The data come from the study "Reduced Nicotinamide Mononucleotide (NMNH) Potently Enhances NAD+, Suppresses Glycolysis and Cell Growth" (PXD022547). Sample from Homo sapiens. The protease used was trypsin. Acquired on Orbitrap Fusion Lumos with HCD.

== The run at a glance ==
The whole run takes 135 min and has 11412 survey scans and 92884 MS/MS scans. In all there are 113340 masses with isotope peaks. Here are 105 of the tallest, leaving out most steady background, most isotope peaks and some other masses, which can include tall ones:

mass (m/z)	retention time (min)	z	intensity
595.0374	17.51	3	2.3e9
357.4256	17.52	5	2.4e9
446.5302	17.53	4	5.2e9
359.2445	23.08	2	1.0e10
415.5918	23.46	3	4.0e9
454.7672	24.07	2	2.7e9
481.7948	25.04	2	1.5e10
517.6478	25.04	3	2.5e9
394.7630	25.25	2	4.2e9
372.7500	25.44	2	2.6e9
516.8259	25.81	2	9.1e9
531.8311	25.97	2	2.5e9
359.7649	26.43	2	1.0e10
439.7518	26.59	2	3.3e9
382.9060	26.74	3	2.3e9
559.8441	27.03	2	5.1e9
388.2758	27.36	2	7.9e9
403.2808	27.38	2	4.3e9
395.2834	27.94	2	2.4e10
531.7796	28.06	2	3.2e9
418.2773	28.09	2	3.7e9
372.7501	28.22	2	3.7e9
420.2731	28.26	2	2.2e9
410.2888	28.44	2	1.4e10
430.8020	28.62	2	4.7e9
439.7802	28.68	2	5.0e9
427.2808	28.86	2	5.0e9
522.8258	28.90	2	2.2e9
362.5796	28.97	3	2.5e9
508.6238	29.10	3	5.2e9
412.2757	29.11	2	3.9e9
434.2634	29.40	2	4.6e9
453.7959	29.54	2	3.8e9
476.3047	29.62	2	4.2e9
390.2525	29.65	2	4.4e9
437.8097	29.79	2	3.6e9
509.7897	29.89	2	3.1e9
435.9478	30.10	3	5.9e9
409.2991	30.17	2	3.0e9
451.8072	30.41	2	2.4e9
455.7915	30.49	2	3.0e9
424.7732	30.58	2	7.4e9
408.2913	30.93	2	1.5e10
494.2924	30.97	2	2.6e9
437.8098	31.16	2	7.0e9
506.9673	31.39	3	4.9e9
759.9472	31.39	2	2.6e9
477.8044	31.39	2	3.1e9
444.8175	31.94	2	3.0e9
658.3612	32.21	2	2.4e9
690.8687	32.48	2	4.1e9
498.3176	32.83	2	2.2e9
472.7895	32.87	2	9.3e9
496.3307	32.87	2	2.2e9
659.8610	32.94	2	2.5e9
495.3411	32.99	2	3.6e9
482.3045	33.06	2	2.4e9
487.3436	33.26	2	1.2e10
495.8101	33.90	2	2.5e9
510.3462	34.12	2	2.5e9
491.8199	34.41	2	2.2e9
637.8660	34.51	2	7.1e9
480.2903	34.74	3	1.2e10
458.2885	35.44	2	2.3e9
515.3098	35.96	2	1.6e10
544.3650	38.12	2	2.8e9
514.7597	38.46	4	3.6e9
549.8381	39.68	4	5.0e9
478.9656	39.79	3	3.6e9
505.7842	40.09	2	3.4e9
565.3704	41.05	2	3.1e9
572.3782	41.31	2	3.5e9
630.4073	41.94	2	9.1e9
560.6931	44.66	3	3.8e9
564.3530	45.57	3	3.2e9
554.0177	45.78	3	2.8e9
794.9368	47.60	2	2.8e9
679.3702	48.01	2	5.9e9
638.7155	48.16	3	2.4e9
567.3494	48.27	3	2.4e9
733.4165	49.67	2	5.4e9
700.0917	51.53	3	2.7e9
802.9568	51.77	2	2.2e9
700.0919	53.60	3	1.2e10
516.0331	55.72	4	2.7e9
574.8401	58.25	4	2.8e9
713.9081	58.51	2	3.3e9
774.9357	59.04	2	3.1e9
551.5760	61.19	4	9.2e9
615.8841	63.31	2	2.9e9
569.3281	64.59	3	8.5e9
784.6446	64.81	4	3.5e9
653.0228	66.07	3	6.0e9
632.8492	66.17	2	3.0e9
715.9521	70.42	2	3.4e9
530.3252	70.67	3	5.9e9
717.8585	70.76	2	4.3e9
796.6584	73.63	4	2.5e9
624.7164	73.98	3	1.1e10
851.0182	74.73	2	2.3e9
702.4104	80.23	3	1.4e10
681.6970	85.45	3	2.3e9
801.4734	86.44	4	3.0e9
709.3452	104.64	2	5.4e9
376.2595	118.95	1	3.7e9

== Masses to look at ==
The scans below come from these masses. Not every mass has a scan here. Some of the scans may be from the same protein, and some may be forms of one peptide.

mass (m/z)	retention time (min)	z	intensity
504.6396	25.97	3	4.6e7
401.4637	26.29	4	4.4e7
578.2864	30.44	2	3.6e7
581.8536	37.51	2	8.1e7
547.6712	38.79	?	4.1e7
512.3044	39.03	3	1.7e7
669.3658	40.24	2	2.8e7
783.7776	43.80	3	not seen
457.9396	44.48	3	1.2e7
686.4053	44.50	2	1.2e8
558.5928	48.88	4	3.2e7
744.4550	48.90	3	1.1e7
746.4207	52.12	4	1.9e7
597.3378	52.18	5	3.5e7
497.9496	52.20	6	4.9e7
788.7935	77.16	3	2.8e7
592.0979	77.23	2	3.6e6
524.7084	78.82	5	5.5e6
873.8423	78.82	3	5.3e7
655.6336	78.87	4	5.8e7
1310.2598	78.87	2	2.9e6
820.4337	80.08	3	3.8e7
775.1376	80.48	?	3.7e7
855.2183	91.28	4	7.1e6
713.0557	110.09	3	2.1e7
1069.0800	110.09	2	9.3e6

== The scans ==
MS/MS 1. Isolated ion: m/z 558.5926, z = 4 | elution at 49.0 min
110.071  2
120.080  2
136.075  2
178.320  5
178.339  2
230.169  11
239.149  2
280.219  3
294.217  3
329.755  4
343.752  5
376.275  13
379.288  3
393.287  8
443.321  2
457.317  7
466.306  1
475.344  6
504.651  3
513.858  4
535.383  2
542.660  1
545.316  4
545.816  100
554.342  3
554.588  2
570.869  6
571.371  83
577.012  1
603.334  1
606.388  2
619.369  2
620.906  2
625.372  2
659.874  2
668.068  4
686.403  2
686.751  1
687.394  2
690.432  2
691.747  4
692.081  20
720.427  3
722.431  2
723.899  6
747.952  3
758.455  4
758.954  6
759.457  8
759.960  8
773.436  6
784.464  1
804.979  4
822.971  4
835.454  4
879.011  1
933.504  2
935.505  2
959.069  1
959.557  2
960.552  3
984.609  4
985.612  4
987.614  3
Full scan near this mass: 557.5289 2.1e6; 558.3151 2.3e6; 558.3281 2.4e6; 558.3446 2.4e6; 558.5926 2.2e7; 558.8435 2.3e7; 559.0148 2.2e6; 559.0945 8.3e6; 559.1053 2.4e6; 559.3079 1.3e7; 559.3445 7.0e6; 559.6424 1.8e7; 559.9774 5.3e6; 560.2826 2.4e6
Ion assignments: 376.28 [y1], 475.34 [y2], 606.39 [y3], 720.43 [y4], 835.45 [y5], 545.82 [y7++], 603.33 [y8++], 659.87 [y9++], 723.90 [y10++], 773.44 [y11++], 822.97 [y12++], 294.22 [b1++], 343.75 [b2++], 393.29 [b3++], 457.32 [b4++], 513.86 [b5++], 571.37 [b6++], 620.91 [b7++], 466.31 [b8+++], 504.65 [b9+++], 542.66 [b10+++], 879.01 [b11++], 619.37 [b12+++], 747.95 [b9-NH3++], 804.98 [b10-NH3++], 554.34 [precursor-NH3++++], 230.17 [tag ion], 554.59 [precursor-NH3++++ 13C]
Possible sequences: {"[TMT6plex]-K[TMT6plex]VVQLDVRDNMVK[TMT6plex]": "99%"}
Protein: Apoptosis-inducing factor 1, mitochondrial (AIFM1, O95831)

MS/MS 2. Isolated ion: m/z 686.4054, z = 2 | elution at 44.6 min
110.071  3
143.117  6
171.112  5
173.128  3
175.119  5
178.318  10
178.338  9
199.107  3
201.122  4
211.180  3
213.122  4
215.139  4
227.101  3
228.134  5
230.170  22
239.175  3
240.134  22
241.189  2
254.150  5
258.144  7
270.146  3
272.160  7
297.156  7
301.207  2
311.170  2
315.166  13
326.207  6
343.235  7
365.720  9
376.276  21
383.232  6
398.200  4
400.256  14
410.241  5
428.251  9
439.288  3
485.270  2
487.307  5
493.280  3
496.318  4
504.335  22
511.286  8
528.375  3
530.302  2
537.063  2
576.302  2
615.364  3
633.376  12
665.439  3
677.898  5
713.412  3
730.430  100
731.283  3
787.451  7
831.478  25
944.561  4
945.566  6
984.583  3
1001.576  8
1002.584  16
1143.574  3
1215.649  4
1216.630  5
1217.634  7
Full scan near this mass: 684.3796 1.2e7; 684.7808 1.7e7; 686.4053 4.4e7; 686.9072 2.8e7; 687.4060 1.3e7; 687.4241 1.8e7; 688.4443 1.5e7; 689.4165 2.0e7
Ion assignments: 376.28 [y1], 504.34 [y2], 633.38 [y3], 730.43 [y4], 831.48 [y5], 944.56 [y6], 1001.58 [y7], 201.12 [b2], 258.14 [b3], 428.25 [b5], 487.31 [y2-NH3], 615.36 [y3-H2O], 240.13 [b3-H2O], 410.24 [b5-H2O], 173.13 [a2], 400.26 [a5], 677.90 [precursor-NH3++], 143.12 [internal GL-CO], 171.11 [internal GL], 199.11 [internal TP], 215.14 [internal LT], 227.10 [internal PE], 228.13 [internal GLG], 254.15 [internal GLT-H2O], 272.16 [internal GLT], 315.17 [internal SGLG], 230.17 [tag ion]
Possible sequences: {"ISGLGLTPEQK[TMT6plex]": "99%"}
Protein: Apoptosis-inducing factor 1, mitochondrial (AIFM1, O95831)

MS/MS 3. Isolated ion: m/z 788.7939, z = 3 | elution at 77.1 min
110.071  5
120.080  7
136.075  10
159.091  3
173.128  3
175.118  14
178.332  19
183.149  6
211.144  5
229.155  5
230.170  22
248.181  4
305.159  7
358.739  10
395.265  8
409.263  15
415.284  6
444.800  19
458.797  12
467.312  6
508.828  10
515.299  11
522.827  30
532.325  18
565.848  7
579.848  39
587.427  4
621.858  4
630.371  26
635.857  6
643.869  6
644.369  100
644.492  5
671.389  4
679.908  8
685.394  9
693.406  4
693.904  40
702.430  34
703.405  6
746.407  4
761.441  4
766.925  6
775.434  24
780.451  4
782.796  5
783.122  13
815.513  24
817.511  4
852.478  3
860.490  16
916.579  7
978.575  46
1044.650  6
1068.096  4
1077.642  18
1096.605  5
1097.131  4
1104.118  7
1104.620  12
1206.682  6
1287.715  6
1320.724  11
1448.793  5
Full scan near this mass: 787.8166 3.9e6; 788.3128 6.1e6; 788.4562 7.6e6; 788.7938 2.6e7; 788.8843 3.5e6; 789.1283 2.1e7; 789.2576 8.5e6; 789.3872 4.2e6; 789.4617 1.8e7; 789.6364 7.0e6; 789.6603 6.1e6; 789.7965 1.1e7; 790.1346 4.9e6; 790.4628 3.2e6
Ion assignments: 175.12 [y1], 532.33 [y4], 702.43 [y6], 815.51 [y7], 978.58 [y8], 1077.64 [y9], 1206.68 [y10], 1320.72 [y11], 1448.79 [y12], 587.43 [b1], 358.74 [b2++], 817.51 [b3], 409.26 [b3++], 916.58 [b4], 458.80 [b4++], 1044.65 [b5], 522.83 [b5++], 579.85 [b6++], 1287.72 [b7], 644.37 [b7++], 693.90 [b8++], 775.43 [b9++], 860.49 [b11++], 305.16 [y2-NH3], 515.30 [y4-NH3], 685.39 [y6-NH3], 635.86 [b7-NH3++], 766.93 [b9-NH3++], 782.80 [precursor-H2O+++], 783.12 [precursor-NH3+++], 183.15 [internal LP-CO], 211.14 [internal LP], 120.08 [immonium F], 136.08 [immonium Y], 230.17 [tag ion]
Possible sequences: {"[TMT6plex]-K[TMT6plex]ETVQNEVYLGLPIFR": "99%"}
Protein: Splicing factor YJU2 (YJU2, Q9BW85)

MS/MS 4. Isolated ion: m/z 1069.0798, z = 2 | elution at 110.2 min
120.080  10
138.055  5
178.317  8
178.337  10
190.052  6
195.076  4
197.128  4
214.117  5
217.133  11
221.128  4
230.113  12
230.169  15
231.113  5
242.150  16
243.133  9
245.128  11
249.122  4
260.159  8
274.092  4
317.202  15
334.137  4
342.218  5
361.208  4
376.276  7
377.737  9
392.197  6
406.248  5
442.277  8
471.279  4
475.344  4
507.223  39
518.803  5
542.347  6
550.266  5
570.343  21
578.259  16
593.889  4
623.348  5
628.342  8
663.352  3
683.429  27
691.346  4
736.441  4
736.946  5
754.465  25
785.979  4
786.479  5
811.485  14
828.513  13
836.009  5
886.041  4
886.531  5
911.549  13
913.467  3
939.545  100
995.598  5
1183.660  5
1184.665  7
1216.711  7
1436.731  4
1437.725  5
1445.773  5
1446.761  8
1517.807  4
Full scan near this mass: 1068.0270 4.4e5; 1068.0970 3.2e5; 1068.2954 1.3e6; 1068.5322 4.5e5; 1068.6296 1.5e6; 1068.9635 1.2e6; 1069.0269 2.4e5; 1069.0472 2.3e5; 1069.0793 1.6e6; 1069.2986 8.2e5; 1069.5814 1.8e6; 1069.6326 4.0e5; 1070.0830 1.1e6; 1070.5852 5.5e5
Ion assignments: 260.16 [y2], 361.21 [y3], 317.20 [b1], 471.28 [b3], 570.34 [b4], 683.43 [b5], 754.47 [b6], 811.49 [b7], 939.55 [b8], 1183.66 [b10], 1445.77 [b12], 242.15 [y2-H2O], 243.13 [y2-NH3], 1436.73 [y13-H2O], 542.35 [a4], 911.55 [a8], 217.13 [internal PF-CO], 221.13 [internal FT-CO], 230.11 [internal TQ], 231.11 [internal FT-H2O], 245.13 [internal PF], 249.12 [internal FT], 334.14 [internal FDA], 392.20 [internal PFF], 507.22 [internal PFFD], 578.26 [internal PFFDA], 691.35 [internal PFFDAI], 120.08 [immonium F], 230.17 [tag ion], 1184.67 [b10 13C], 1437.73 [y13-H2O 13C]
Possible sequences: {"[TMT6plex]-SPGVLAGQPFFDAIFTQL": "99%"}
Protein: Nicotinate-nucleotide pyrophosphorylase [carboxylating] (QPRT, Q15274)

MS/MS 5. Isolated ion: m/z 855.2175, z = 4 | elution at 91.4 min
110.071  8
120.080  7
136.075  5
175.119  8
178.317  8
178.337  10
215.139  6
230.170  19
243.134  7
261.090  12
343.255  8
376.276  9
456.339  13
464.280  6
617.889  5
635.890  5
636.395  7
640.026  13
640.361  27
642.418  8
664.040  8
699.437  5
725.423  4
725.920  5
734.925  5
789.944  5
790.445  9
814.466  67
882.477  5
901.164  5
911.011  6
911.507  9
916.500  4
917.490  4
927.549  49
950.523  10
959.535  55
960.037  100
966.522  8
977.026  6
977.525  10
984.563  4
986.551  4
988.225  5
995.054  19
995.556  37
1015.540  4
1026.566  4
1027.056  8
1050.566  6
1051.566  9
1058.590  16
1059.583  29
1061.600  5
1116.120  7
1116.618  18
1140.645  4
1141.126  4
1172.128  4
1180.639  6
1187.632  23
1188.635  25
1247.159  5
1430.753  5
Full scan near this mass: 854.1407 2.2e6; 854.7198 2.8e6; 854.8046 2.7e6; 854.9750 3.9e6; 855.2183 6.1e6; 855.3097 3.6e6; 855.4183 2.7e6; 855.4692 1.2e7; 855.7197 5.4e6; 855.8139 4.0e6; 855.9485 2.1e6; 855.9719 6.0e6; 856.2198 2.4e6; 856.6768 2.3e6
Ion assignments: 175.12 [y1], 725.42 [y8++], 789.94 [y9++], 911.01 [y11++], 959.54 [y12++], 640.03 [y12+++], 995.05 [y13++], 1059.58 [y14++], 1116.12 [y15++], 1180.64 [y16++], 343.26 [b1], 456.34 [b2], 642.42 [b3], 699.44 [b4], 814.47 [b5], 927.55 [b6], 1058.59 [b7], 1187.63 [b8], 950.52 [y12-H2O++], 1050.57 [y14-H2O++], 1172.13 [y16-NH3++], 215.14 [internal EL-CO], 243.13 [internal EL], 261.09 [internal ME], 230.17 [tag ion], 640.36 [y12+++ 13C], 725.92 [y8++ 13C], 911.51 [y11++ 13C], 960.04 [y12++ 13C], 995.56 [y13++ 13C], 1188.64 [b8 13C]
Possible sequences: {"[TMT6plex]-LLWGDIMELEAPLEESESQK[TMT6plex]K[TMT6plex]ER": "99%"}
Protein: ATP-dependent RNA helicase DDX50 (DDX50, Q9BQ39)

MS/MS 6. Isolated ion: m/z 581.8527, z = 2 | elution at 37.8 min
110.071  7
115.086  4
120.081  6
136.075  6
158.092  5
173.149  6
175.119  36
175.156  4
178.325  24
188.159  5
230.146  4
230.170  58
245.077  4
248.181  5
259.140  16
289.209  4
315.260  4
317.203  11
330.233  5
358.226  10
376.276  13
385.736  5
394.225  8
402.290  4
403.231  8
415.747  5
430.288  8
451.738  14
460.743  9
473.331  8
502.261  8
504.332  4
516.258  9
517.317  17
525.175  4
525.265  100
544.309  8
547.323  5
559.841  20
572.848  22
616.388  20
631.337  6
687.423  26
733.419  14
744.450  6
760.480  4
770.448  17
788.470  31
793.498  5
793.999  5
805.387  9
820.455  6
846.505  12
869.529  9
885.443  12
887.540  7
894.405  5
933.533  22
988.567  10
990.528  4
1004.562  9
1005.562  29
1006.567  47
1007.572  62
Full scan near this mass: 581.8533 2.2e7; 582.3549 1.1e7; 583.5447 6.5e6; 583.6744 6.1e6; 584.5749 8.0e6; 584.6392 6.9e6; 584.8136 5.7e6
Ion assignments: 175.12 [y1], 547.32 [y5], 733.42 [y7], 846.51 [y8], 317.20 [b1], 430.29 [b2], 517.32 [b3], 616.39 [b4], 687.42 [b5], 788.47 [b6], 887.54 [b7], 158.09 [y1-NH3], 259.14 [y2-NH3], 869.53 [b7-H2O], 289.21 [a1], 402.29 [a2], 760.48 [a6], 572.85 [precursor-H2O++], 230.17 [tag ion]
Possible sequences: {"[TMT6plex]-SLSVATVTR": "99%"}
Protein: Phosphatidylinositol 4-phosphate 3-kinase C2 domain-containing subunit alpha (PIK3C2A, O00443)

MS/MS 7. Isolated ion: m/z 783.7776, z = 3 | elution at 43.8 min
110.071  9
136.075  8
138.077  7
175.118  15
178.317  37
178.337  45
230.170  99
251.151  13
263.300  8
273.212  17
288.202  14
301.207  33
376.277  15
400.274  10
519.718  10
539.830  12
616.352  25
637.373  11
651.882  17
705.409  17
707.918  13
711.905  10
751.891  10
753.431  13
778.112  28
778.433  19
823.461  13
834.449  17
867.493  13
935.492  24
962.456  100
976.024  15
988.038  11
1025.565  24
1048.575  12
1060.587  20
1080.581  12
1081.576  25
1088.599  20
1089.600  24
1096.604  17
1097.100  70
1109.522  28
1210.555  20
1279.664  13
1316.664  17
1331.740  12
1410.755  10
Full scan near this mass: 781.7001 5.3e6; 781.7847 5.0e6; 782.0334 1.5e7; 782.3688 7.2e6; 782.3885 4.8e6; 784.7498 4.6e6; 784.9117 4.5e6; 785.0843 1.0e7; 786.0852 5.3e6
Ion assignments: 376.28 [y1], 705.41 [y4], 834.45 [y5], 935.49 [y6], 1048.58 [y7], 867.49 [y11++], 301.21 [b1], 400.27 [b2], 616.35 [b4], 707.92 [b9++], 823.46 [y10-NH3++], 273.21 [a1], 778.11 [precursor-NH3+++], 230.17 [tag ion]
Possible sequences: {"[TMT6plex]-AVSEAQEK[TMT6plex]LTESNQK[TMT6plex]": "99%"}
Protein: Serine/threonine-protein kinase N1 (PKN1, Q16512)

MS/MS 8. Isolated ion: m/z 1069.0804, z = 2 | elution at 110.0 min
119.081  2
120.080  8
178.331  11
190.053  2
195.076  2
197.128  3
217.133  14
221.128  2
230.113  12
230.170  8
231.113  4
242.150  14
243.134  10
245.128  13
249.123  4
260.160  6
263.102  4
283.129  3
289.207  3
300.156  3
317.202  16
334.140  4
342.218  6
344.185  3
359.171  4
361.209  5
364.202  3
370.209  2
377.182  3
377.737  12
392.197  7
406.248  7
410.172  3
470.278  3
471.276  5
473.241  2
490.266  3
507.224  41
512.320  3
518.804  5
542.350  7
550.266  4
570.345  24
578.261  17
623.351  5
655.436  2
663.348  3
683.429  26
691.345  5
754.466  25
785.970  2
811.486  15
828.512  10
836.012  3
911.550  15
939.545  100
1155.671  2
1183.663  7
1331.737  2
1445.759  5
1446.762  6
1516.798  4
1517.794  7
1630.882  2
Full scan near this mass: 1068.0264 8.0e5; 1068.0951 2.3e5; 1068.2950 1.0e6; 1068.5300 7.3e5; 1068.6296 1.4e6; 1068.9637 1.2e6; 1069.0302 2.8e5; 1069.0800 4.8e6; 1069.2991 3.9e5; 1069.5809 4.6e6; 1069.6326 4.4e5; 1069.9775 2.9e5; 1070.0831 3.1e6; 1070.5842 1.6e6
Same precursor as scan 4 and at about the same time. Recurring here: that scan's b5, b6, b7, b8, b10, b12, y2 and y3.
Ion assignments: 260.16 [y2], 361.21 [y3], 317.20 [b1], 471.28 [b3], 570.35 [b4], 683.43 [b5], 754.47 [b6], 811.49 [b7], 939.55 [b8], 1183.66 [b10], 1445.76 [b12], 1516.80 [b13], 242.15 [y2-H2O], 243.13 [y2-NH3], 344.19 [y3-NH3], 490.27 [y4-H2O], 289.21 [a1], 542.35 [a4], 655.44 [a5], 911.55 [a8], 1155.67 [a10], 217.13 [internal PF-CO], 221.13 [internal FT-CO], 230.11 [internal TQ], 231.11 [internal FT-H2O], 245.13 [internal PF], 249.12 [internal FT], 263.10 [internal FD], 300.16 [internal DAI], 334.14 [internal FDA], 359.17 [internal FTQ-H2O], 370.21 [internal LAGQ], 377.18 [internal FTQ], 392.20 [internal PFF], 410.17 [internal FFD], 507.22 [internal PFFD], 578.26 [internal PFFDA], 691.35 [internal PFFDAI], 120.08 [immonium F], 230.17 [tag ion], 1446.76 [b12 13C]
Possible sequences: {"[TMT6plex]-SPGVLAGQPFFDAIFTQL": "99%"}
Protein: Nicotinate-nucleotide pyrophosphorylase [carboxylating] (QPRT, Q15274)

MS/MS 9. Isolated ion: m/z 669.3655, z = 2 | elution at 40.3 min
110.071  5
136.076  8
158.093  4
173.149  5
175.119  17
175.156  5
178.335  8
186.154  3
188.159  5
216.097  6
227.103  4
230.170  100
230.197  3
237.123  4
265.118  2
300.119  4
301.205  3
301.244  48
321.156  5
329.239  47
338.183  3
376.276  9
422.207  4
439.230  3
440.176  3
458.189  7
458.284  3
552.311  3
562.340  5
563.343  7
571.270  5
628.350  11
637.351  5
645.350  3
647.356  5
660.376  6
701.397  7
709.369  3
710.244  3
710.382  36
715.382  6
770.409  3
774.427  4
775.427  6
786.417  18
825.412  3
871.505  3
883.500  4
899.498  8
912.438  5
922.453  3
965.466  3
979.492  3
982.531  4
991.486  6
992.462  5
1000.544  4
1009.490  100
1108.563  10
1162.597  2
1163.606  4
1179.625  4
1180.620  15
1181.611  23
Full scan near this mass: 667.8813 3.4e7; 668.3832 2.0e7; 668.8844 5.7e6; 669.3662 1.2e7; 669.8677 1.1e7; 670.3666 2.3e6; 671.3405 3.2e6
Ion assignments: 175.12 [y1], 338.18 [y2], 439.23 [y3], 552.31 [y4], 710.38 [y6], 825.41 [y7], 912.44 [y8], 1009.49 [y9], 329.24 [b1], 628.35 [b4], 715.38 [b5], 786.42 [b6], 899.50 [b7], 1000.54 [b8], 1163.61 [b9], 158.09 [y1-NH3], 321.16 [y2-NH3], 422.21 [y3-NH3], 991.49 [y9-H2O], 992.46 [y9-NH3], 982.53 [b8-H2O], 301.24 [a1], 871.51 [a7], 237.12 [internal TY-CO], 265.12 [internal TY], 300.12 [internal PSD], 458.19 [internal PSDSA], 571.27 [internal PSDSAI], 136.08 [immonium Y], 230.17 [tag ion]
Possible sequences: {"[TMT6plex]-VPSDSAITYR": "99%"}
Protein: Nuclear receptor corepressor 2 (NCOR2, Q9Y618)

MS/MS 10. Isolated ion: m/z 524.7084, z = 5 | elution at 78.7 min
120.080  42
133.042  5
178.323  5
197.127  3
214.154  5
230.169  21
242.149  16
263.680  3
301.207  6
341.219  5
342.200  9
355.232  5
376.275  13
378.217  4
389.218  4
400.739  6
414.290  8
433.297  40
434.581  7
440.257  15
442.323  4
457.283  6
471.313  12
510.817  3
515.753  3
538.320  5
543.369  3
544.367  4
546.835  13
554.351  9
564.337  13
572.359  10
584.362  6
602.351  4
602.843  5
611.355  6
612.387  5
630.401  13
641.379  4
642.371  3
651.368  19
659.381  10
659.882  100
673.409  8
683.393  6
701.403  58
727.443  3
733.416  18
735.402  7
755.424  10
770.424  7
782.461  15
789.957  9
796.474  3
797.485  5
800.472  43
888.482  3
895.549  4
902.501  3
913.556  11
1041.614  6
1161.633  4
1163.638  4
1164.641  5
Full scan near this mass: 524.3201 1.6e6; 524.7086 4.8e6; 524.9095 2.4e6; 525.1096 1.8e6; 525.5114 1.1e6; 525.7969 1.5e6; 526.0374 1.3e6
Ion assignments: 376.28 [y1], 433.30 [y2], 564.34 [y3], 735.40 [y5], 546.84 [y6++], 611.36 [y7++], 659.88 [y8++], 440.26 [y8+++], 733.42 [y9++], 789.96 [y10++], 683.39 [y14+++], 301.21 [b1], 414.29 [b2], 471.31 [b3], 572.36 [b4], 701.40 [b5], 800.47 [b6], 913.56 [b7], 1041.61 [b8], 538.32 [y6-NH3++], 602.35 [y7-H2O++], 602.84 [y7-NH3++], 651.37 [y8-NH3++], 554.35 [b4-H2O], 782.46 [b6-H2O], 895.55 [b7-H2O], 544.37 [a4], 673.41 [a5], 214.15 [internal IQ-CO], 242.15 [internal IQ], 341.22 [internal VIQ], 342.20 [internal EVI], 355.23 [internal IQL], 389.22 [internal QLF], 584.36 [internal PEK[TMT6plex]], 641.38 [internal PEK[TMT6plex]G], 755.42 [internal PEK[TMT6plex]GN], 120.08 [immonium F], 230.17 [tag ion]
Possible sequences: {"[TMT6plex]-ALGTEVIQLFPEK[TMT6plex]GNMGK[TMT6plex]": "99%"}
Protein: Apoptosis-inducing factor 1, mitochondrial (AIFM1, O95831)

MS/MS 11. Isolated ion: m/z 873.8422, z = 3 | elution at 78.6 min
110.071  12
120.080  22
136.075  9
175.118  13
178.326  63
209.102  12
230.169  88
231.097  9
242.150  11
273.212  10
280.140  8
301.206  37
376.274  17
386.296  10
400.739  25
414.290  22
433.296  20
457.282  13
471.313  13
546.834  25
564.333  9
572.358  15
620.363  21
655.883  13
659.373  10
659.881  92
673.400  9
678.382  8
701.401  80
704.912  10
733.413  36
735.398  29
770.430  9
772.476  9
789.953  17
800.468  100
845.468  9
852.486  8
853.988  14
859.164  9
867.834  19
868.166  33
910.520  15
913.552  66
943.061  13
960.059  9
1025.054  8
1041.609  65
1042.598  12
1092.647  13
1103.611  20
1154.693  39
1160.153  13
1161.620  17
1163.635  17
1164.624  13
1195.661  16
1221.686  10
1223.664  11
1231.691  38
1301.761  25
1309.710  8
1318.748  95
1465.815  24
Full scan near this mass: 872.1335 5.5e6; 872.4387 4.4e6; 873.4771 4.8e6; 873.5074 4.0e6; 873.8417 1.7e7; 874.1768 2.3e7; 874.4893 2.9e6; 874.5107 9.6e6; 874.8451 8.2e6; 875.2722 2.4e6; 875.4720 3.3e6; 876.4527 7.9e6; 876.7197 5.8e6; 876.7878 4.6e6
Same neutral mass as scan 10, in a different charge state and at about the same time. Shared peaks include scan 10's y1, y2, y3, y5, y6++, y8++, y9++ and y10++.
Ion assignments: 376.27 [y1], 433.30 [y2], 564.33 [y3], 678.38 [y4], 735.40 [y5], 1092.65 [y6], 546.83 [y6++], 1318.75 [y8], 659.88 [y8++], 1465.82 [y9], 733.41 [y9++], 789.95 [y10++], 853.99 [y11++], 910.52 [y12++], 960.06 [y13++], 1103.61 [y16++], 1160.15 [y17++], 301.21 [b1], 414.29 [b2], 471.31 [b3], 572.36 [b4], 701.40 [b5], 800.47 [b6], 913.55 [b7], 1041.61 [b8], 1154.69 [b9], 1301.76 [b10], 943.06 [b13++], 845.47 [y11-NH3++], 273.21 [a1], 386.30 [a2], 772.48 [a6], 867.83 [precursor-H2O+++], 868.17 [precursor-NH3+++], 231.10 [internal TE], 242.15 [internal IQ], 120.08 [immonium F], 230.17 [tag ion]
Possible sequences: {"[TMT6plex]-ALGTEVIQLFPEK[TMT6plex]GNMGK[TMT6plex]": "99%"}
Protein: Apoptosis-inducing factor 1, mitochondrial (AIFM1, O95831)

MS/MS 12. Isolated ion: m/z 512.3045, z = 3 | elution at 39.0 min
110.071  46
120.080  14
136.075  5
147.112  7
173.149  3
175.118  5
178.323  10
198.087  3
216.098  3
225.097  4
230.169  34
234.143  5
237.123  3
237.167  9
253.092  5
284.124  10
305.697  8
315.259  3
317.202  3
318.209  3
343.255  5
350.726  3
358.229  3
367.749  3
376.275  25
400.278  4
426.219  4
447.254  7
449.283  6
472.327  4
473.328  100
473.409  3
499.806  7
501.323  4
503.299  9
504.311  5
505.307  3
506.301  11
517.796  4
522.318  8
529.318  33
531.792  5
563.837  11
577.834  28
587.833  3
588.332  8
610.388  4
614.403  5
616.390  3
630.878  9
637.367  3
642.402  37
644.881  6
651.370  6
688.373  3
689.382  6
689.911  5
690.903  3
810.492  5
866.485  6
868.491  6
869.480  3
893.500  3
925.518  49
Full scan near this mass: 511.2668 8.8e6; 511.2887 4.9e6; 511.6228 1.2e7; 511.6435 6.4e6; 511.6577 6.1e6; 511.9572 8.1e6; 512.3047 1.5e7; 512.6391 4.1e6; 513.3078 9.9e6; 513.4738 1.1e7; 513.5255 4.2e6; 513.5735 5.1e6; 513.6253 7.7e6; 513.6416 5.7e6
Ion assignments: 376.28 [y1], 473.33 [y2], 237.17 [y2++], 610.39 [y3], 305.70 [y3++], 893.50 [y6], 447.25 [y6++], 343.26 [b1], 400.28 [b2], 529.32 [b3], 642.40 [b4], 810.49 [b6], 925.52 [b7], 531.79 [b8++], 315.26 [a1], 501.32 [a3], 614.40 [a4], 506.30 [precursor-H2O+++], 225.10 [internal DH-CO], 253.09 [internal DH], 284.12 [internal PAD], 110.07 [immonium H], 230.17 [tag ion]
Possible sequences: {"[TMT6plex]-LGELPADHPK[TMT6plex]": "99%"}
Protein: Serine/threonine-protein kinase N1 (PKN1, Q16512)

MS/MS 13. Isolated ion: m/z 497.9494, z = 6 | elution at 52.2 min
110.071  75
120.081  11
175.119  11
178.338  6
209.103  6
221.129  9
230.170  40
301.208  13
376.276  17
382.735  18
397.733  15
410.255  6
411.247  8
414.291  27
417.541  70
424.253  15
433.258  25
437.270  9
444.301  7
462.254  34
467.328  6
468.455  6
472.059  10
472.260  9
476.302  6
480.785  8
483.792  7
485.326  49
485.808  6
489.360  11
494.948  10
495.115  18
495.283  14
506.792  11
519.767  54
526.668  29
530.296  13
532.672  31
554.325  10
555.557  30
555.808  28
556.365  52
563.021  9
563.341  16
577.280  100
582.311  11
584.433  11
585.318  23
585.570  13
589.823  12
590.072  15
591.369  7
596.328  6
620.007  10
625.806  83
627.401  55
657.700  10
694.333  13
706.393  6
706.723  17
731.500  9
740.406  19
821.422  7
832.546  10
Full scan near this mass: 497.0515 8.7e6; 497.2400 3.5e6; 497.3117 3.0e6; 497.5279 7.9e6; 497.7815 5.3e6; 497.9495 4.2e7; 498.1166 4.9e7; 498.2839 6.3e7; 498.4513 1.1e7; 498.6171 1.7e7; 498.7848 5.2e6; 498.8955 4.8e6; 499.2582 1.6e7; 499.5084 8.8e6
Ion assignments: 175.12 [y1], 397.73 [y4++], 462.25 [y5++], 519.77 [y6++], 577.28 [y7++], 625.81 [y8++], 417.54 [y8+++], 694.33 [y9++], 582.31 [y10+++], 620.01 [y11+++], 657.70 [y12+++], 706.72 [y13+++], 740.41 [y14+++], 301.21 [b1], 414.29 [b2], 485.33 [b3], 556.37 [b4], 627.40 [b5], 382.74 [b6++], 433.26 [b7++], 506.79 [b8++], 532.67 [b11+++], 424.25 [b7-H2O++], 554.33 [b9-H2O++], 494.95 [precursor-H2O^6], 495.12 [precursor-NH3^6], 209.10 [internal AH], 584.43 [internal LLK[TMT6plex]], 731.50 [internal FLLK[TMT6plex]], 110.07 [immonium H], 120.08 [immonium F], 230.17 [tag ion], 495.28 [precursor-NH3^6 13C]
Possible sequences: {"[TMT6plex]-AIAAAHTFLLK[TMT6plex]HPDDEMMK[TMT6plex]R": "99%"}
Protein: Cartilage-associated protein (CRTAP, O75718)

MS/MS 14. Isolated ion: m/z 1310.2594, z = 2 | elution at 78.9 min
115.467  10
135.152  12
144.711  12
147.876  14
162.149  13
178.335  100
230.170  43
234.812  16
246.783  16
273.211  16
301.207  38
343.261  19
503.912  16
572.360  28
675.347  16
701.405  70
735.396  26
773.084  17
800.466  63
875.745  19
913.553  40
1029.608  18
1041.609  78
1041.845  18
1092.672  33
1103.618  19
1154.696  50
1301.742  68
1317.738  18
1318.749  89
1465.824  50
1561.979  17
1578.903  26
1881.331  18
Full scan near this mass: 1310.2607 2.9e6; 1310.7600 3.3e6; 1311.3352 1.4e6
The same neutral mass as scan 11, in a different charge state and at about the same time. The peaks in common include scan 11's b7, b8, b9, y5, y6, y8, y9 and y16++.
Ion assignments: 735.40 [y5], 1092.67 [y6], 1318.75 [y8], 1465.82 [y9], 1578.90 [y10], 1103.62 [y16++], 301.21 [b1], 572.36 [b4], 701.41 [b5], 800.47 [b6], 913.55 [b7], 1041.61 [b8], 1154.70 [b9], 273.21 [a1], 230.17 [tag ion]
Possible sequences: {"[TMT6plex]-ALGTEVIQLFPEK[TMT6plex]GNMGK[TMT6plex]": "99%"}
Protein: Apoptosis-inducing factor 1, mitochondrial (AIFM1, O95831)

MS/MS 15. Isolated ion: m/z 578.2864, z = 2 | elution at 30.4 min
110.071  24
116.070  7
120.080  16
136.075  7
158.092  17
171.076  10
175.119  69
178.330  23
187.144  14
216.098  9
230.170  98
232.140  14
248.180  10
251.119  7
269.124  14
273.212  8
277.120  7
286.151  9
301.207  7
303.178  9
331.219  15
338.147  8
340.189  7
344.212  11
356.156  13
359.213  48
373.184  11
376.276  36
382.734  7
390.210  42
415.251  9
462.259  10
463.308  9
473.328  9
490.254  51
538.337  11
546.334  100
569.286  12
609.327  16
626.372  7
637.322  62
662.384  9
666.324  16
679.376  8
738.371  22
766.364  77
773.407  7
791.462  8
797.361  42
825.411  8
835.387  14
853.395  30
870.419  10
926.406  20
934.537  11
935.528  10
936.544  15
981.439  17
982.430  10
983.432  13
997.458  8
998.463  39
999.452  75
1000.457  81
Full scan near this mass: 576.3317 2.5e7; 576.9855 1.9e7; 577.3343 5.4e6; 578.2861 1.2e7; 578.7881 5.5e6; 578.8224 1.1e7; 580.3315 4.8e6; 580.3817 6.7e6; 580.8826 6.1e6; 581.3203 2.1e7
Ion assignments: 175.12 [y1], 303.18 [y2], 390.21 [y3], 666.32 [y5], 797.36 [y6], 359.21 [b1], 490.25 [b2], 637.32 [b3], 766.36 [b4], 853.40 [b5], 158.09 [y1-NH3], 286.15 [y2-NH3], 373.18 [y3-NH3], 835.39 [b5-H2O], 331.22 [a1], 462.26 [a2], 609.33 [a3], 738.37 [a4], 569.29 [precursor-H2O++], 216.10 [internal SQ], 277.12 [internal FE], 120.08 [immonium F], 230.17 [tag ion]
Possible sequences: {"[TMT6plex]-EMFESQR": "99%"}
Protein: Forkhead box protein C1 (FOXC1, Q12948)

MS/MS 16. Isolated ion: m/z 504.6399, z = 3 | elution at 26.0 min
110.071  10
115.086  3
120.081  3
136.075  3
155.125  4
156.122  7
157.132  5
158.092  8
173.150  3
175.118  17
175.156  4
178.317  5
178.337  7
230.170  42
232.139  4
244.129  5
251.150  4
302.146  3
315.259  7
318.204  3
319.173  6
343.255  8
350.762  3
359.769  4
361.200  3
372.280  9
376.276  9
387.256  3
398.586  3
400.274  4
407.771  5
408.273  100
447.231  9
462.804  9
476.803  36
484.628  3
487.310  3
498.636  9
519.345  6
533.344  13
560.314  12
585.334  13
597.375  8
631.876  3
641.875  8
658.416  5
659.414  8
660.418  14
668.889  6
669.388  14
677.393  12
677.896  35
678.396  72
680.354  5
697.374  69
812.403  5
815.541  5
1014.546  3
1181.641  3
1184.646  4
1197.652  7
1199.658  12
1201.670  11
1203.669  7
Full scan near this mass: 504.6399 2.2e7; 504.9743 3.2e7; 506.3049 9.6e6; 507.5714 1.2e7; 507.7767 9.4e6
Ion assignments: 175.12 [y1], 232.14 [y2], 319.17 [y3], 447.23 [y4], 560.31 [y5], 697.37 [y6], 812.40 [y7], 585.33 [y8++], 343.26 [b1], 350.76 [b2++], 815.54 [b3], 408.27 [b3++], 476.80 [b4++], 533.34 [b5++], 597.38 [b6++], 158.09 [y1-NH3], 302.15 [y3-NH3], 680.35 [y6-NH3], 315.26 [a1], 498.64 [precursor-H2O+++], 251.15 [internal HL], 110.07 [immonium H], 230.17 [tag ion]
Possible sequences: {"[TMT6plex]-IK[TMT6plex]DHLQSGR": "99%"}
Protein: ATP-dependent RNA helicase DDX50 (DDX50, Q9BQ39)

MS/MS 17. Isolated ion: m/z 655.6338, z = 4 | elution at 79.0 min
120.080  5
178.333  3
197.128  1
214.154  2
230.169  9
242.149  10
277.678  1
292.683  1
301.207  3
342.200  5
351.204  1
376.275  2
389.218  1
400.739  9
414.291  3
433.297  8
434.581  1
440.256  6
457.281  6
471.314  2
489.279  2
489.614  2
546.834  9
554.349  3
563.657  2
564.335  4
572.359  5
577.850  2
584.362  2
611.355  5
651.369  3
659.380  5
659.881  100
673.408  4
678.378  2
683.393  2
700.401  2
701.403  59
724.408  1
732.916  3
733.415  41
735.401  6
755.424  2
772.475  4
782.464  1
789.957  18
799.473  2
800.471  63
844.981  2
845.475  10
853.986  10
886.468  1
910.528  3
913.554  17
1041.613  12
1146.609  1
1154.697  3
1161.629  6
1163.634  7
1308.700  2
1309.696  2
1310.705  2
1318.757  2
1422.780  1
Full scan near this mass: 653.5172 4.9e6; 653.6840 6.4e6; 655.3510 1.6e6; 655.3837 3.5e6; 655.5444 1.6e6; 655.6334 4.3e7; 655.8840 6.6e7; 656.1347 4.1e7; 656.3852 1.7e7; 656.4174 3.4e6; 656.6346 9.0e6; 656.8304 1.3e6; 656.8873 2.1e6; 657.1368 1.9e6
Same neutral mass as scan 10, at another charge and at about the same time. Shared peaks include scan 10's y5, y6++, y7++, y8++, y8+++, y9++, y10++ and y14+++.
Ion assignments: 376.28 [y1], 433.30 [y2], 564.34 [y3], 678.38 [y4], 735.40 [y5], 546.83 [y6++], 611.36 [y7++], 1318.76 [y8], 659.88 [y8++], 440.26 [y8+++], 733.42 [y9++], 489.28 [y9+++], 789.96 [y10++], 853.99 [y11++], 910.53 [y12++], 683.39 [y14+++], 301.21 [b1], 414.29 [b2], 471.31 [b3], 572.36 [b4], 701.40 [b5], 800.47 [b6], 913.55 [b7], 1041.61 [b8], 1154.70 [b9], 724.41 [y9-H2O++], 844.98 [y11-H2O++], 845.48 [y11-NH3++], 554.35 [b4-H2O], 782.46 [b6-H2O], 673.41 [a5], 772.48 [a6], 214.15 [internal IQ-CO], 242.15 [internal IQ], 342.20 [internal EVI], 389.22 [internal QLF], 584.36 [internal PEK[TMT6plex]], 755.42 [internal PEK[TMT6plex]GN], 886.47 [internal PEK[TMT6plex]GNM], 120.08 [immonium F], 230.17 [tag ion], 489.61 [y9+++ 13C]
Possible sequences: {"[TMT6plex]-ALGTEVIQLFPEK[TMT6plex]GNMGK[TMT6plex]": "99%"}
Protein: Apoptosis-inducing factor 1, mitochondrial (AIFM1, O95831)

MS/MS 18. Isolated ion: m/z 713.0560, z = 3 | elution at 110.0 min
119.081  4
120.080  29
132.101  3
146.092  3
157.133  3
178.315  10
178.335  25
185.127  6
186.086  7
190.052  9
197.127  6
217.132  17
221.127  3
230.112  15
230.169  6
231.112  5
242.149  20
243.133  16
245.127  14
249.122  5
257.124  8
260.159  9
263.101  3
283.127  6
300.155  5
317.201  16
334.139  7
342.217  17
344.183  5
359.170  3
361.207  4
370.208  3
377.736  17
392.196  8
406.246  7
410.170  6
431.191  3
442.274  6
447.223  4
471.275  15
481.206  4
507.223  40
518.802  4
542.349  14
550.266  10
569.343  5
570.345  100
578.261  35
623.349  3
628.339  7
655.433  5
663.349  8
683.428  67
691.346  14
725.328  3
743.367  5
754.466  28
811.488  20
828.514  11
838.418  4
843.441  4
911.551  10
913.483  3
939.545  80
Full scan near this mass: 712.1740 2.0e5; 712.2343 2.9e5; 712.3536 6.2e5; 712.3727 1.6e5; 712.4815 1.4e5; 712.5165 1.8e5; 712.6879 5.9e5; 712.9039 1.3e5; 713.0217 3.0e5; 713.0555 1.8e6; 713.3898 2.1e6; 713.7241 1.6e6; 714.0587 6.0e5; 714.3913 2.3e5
Same neutral mass as scan 8, in a different charge state and at about the same time. The peaks in common include that scan's b3, b4, b5, b6, b7, b8, y2 and y3.
Ion assignments: 132.10 [y1], 260.16 [y2], 361.21 [y3], 317.20 [b1], 471.28 [b3], 570.35 [b4], 683.43 [b5], 754.47 [b6], 811.49 [b7], 939.55 [b8], 242.15 [y2-H2O], 243.13 [y2-NH3], 344.18 [y3-NH3], 542.35 [a4], 655.43 [a5], 911.55 [a8], 157.13 [internal LA-CO], 185.13 [internal LA], 186.09 [internal GQ], 217.13 [internal PF-CO], 221.13 [internal FT-CO], 230.11 [internal TQ], 231.11 [internal FT-H2O], 245.13 [internal PF], 249.12 [internal FT], 257.12 [internal AGQ], 263.10 [internal FD], 300.16 [internal DAI], 334.14 [internal FDA], 370.21 [internal LAGQ], 392.20 [internal PFF], 410.17 [internal FFD], 447.22 [internal FDAI], 481.21 [internal FFDA], 507.22 [internal PFFD], 578.26 [internal PFFDA], 691.35 [internal PFFDAI], 120.08 [immonium F], 230.17 [tag ion]
Possible sequences: {"[TMT6plex]-SPGVLAGQPFFDAIFTQL": "99%"}
Protein: Nicotinate-nucleotide pyrophosphorylase [carboxylating] (QPRT, Q15274)

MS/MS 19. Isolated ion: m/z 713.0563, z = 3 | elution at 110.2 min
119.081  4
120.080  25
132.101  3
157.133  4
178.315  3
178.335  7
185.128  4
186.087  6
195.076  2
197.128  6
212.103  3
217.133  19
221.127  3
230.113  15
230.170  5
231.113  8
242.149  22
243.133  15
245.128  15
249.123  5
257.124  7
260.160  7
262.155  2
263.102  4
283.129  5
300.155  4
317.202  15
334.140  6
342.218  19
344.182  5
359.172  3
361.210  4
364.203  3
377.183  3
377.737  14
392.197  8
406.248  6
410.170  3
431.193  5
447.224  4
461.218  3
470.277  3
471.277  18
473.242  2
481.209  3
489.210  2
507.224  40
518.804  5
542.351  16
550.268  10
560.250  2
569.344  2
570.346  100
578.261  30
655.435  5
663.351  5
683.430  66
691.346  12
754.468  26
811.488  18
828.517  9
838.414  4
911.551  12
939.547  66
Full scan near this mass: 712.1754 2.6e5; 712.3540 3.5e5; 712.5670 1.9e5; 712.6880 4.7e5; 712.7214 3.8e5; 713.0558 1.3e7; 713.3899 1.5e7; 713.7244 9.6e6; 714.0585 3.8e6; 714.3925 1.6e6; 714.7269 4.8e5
The same neutral mass as scan 8, in a different charge state and at about the same time. The peaks in common include scan 8's b3, b4, b5, b6, b7, b8, y2 and y3.
Ion assignments: 132.10 [y1], 260.16 [y2], 361.21 [y3], 317.20 [b1], 471.28 [b3], 570.35 [b4], 683.43 [b5], 754.47 [b6], 811.49 [b7], 939.55 [b8], 242.15 [y2-H2O], 243.13 [y2-NH3], 344.18 [y3-NH3], 542.35 [a4], 655.44 [a5], 911.55 [a8], 157.13 [internal LA-CO], 185.13 [internal LA], 186.09 [internal GQ], 212.10 [internal TQ-H2O], 217.13 [internal PF-CO], 221.13 [internal FT-CO], 230.11 [internal TQ], 231.11 [internal FT-H2O], 245.13 [internal PF], 249.12 [internal FT], 257.12 [internal AGQ], 263.10 [internal FD], 300.16 [internal DAI], 334.14 [internal FDA], 359.17 [internal FTQ-H2O], 377.18 [internal FTQ], 392.20 [internal PFF], 410.17 [internal FFD], 447.22 [internal FDAI], 481.21 [internal FFDA], 507.22 [internal PFFD], 578.26 [internal PFFDA], 691.35 [internal PFFDAI], 120.08 [immonium F], 230.17 [tag ion]
Possible sequences: {"[TMT6plex]-SPGVLAGQPFFDAIFTQL": "99%"}
Protein: Nicotinate-nucleotide pyrophosphorylase [carboxylating] (QPRT, Q15274)

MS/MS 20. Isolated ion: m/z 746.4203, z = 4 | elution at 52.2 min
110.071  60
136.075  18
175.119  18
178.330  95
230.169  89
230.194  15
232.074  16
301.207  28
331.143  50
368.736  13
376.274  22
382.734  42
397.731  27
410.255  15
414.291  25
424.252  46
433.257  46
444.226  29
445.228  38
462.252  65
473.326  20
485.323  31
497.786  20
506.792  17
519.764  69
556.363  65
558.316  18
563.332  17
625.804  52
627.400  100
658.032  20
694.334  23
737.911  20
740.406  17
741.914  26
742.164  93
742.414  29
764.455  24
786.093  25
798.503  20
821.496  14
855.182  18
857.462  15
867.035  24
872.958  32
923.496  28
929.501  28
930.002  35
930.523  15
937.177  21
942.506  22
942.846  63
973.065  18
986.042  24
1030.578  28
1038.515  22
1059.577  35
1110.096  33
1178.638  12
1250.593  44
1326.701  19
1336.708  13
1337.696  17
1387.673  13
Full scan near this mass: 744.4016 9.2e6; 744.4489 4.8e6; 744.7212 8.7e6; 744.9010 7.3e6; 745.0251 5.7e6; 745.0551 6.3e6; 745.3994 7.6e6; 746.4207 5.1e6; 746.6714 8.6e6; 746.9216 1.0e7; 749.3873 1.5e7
Same neutral mass as scan 13, at another charge and at about the same time. Recurring here: that scan's b8++, y1, y4++, y5++, y6++, y8++, y9++ and y14+++.
Ion assignments: 175.12 [y1], 397.73 [y4++], 923.50 [y5], 462.25 [y5++], 1038.52 [y6], 519.76 [y6++], 1250.59 [y8], 625.80 [y8++], 1387.67 [y9], 694.33 [y9++], 872.96 [y10++], 929.50 [y11++], 986.04 [y12++], 1059.58 [y13++], 1110.10 [y14++], 740.41 [y14+++], 1178.64 [y15++], 786.09 [y15+++], 301.21 [b1], 414.29 [b2], 485.32 [b3], 556.36 [b4], 627.40 [b5], 764.46 [b6], 382.73 [b6++], 433.26 [b7++], 506.79 [b8++], 563.33 [b9++], 798.50 [b11++], 867.04 [b12++], 973.07 [b14++], 1030.58 [b15++], 424.25 [b7-H2O++], 497.79 [b8-H2O++], 741.91 [precursor-H2O++++], 742.16 [precursor-NH3++++], 110.07 [immonium H], 230.17 [tag ion], 742.41 [precursor-NH3++++ 13C], 930.00 [y11++ 13C]
Possible sequences: {"[TMT6plex]-AIAAAHTFLLK[TMT6plex]HPDDEMMK[TMT6plex]R": "99%"}
Protein: Cartilage-associated protein (CRTAP, O75718)

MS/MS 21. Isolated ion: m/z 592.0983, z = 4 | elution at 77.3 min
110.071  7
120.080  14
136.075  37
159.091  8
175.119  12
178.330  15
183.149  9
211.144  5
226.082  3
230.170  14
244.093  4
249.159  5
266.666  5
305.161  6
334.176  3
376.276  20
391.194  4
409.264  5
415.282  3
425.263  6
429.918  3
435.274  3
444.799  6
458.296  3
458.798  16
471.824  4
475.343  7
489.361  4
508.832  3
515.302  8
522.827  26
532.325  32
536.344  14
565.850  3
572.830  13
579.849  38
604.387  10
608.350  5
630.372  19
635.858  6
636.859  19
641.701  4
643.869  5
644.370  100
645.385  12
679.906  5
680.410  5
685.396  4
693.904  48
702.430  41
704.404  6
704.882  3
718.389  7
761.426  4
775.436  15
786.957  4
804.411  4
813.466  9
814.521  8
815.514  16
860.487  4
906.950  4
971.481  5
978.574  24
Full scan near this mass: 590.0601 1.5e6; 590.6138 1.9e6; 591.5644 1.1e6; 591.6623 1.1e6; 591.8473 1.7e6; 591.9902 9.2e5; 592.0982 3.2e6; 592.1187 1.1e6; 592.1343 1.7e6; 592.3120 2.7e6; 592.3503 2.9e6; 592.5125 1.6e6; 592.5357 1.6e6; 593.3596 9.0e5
Ion assignments: 175.12 [y1], 435.27 [y3], 532.33 [y4], 266.67 [y4++], 702.43 [y6], 815.51 [y7], 978.57 [y8], 409.26 [b3++], 458.80 [b4++], 522.83 [b5++], 579.85 [b6++], 644.37 [b7++], 693.90 [b8++], 775.44 [b9++], 860.49 [b11++], 305.16 [y2-NH3], 515.30 [y4-NH3], 635.86 [b7-NH3++], 183.15 [internal LP-CO], 211.14 [internal LP], 226.08 [internal NE-H2O], 244.09 [internal NE], 334.18 [internal YLG], 120.08 [immonium F], 136.08 [immonium Y], 230.17 [tag ion]
Possible sequences: {"[TMT6plex]-K[TMT6plex]ETVQNEVYLGLPIFR as its M+1 isotope": "99%"}
Protein: Splicing factor YJU2 (YJU2, Q9BW85)

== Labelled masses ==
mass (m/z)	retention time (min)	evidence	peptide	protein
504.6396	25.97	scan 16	[TMT6plex]-IK[TMT6plex]DHLQSGR	DDX50
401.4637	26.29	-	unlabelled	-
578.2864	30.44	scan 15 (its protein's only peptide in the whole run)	[TMT6plex]-EMFESQR	FOXC1 (rests on one peptide)
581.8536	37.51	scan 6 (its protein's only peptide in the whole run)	[TMT6plex]-SLSVATVTR	PIK3C2A (rests on one peptide)
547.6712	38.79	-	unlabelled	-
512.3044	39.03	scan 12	[TMT6plex]-LGELPADHPK[TMT6plex]	PKN1
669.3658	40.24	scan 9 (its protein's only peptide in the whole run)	[TMT6plex]-VPSDSAITYR	NCOR2 (rests on one peptide)
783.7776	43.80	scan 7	[TMT6plex]-AVSEAQEK[TMT6plex]LTESNQK[TMT6plex]	PKN1
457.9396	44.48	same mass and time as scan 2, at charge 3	ISGLGLTPEQK[TMT6plex]	AIFM1
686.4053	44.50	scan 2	ISGLGLTPEQK[TMT6plex]	AIFM1
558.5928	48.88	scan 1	[TMT6plex]-K[TMT6plex]VVQLDVRDNMVK[TMT6plex]	AIFM1
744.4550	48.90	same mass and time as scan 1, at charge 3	[TMT6plex]-K[TMT6plex]VVQLDVRDNMVK[TMT6plex]	AIFM1
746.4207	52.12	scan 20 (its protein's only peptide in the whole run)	[TMT6plex]-AIAAAHTFLLK[TMT6plex]HPDDEMMK[TMT6plex]R	CRTAP (rests on one peptide)
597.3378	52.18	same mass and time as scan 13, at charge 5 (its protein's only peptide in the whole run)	[TMT6plex]-AIAAAHTFLLK[TMT6plex]HPDDEMMK[TMT6plex]R	CRTAP (rests on one peptide)
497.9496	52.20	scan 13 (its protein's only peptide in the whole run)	[TMT6plex]-AIAAAHTFLLK[TMT6plex]HPDDEMMK[TMT6plex]R	CRTAP (rests on one peptide)
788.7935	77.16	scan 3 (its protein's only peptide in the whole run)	[TMT6plex]-K[TMT6plex]ETVQNEVYLGLPIFR	YJU2 (rests on one peptide)
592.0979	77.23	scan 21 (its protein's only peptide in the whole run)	[TMT6plex]-K[TMT6plex]ETVQNEVYLGLPIFR as its M+1 isotope	YJU2 (rests on one peptide)
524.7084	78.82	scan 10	[TMT6plex]-ALGTEVIQLFPEK[TMT6plex]GNMGK[TMT6plex]	AIFM1
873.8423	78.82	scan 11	[TMT6plex]-ALGTEVIQLFPEK[TMT6plex]GNMGK[TMT6plex]	AIFM1
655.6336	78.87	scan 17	[TMT6plex]-ALGTEVIQLFPEK[TMT6plex]GNMGK[TMT6plex]	AIFM1
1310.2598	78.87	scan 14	[TMT6plex]-ALGTEVIQLFPEK[TMT6plex]GNMGK[TMT6plex]	AIFM1
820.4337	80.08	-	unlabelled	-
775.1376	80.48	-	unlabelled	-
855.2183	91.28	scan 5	[TMT6plex]-LLWGDIMELEAPLEESESQK[TMT6plex]K[TMT6plex]ER	DDX50
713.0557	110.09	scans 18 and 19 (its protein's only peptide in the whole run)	[TMT6plex]-SPGVLAGQPFFDAIFTQL	QPRT (rests on one peptide)
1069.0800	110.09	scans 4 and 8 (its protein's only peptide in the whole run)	[TMT6plex]-SPGVLAGQPFFDAIFTQL	QPRT (rests on one peptide)

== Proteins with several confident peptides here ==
- Scans 1, 2, 10, 11, 14 and 17: 3 peptides of Apoptosis-inducing factor 1, mitochondrial (AIFM1, O95831). These scans cover residues 99-109, 232-244 and 325-342 of its 613 residues.
- Scans 5 and 16: 2 peptides of ATP-dependent RNA helicase DDX50 (DDX50, Q9BQ39). These scans cover residues 5-27 and 270-278 of its 737 residues.
- Scans 7 and 12: 2 peptides of Serine/threonine-protein kinase N1 (PKN1, Q16512). These scans cover residues 249-263 and 275-284 of its 942 residues.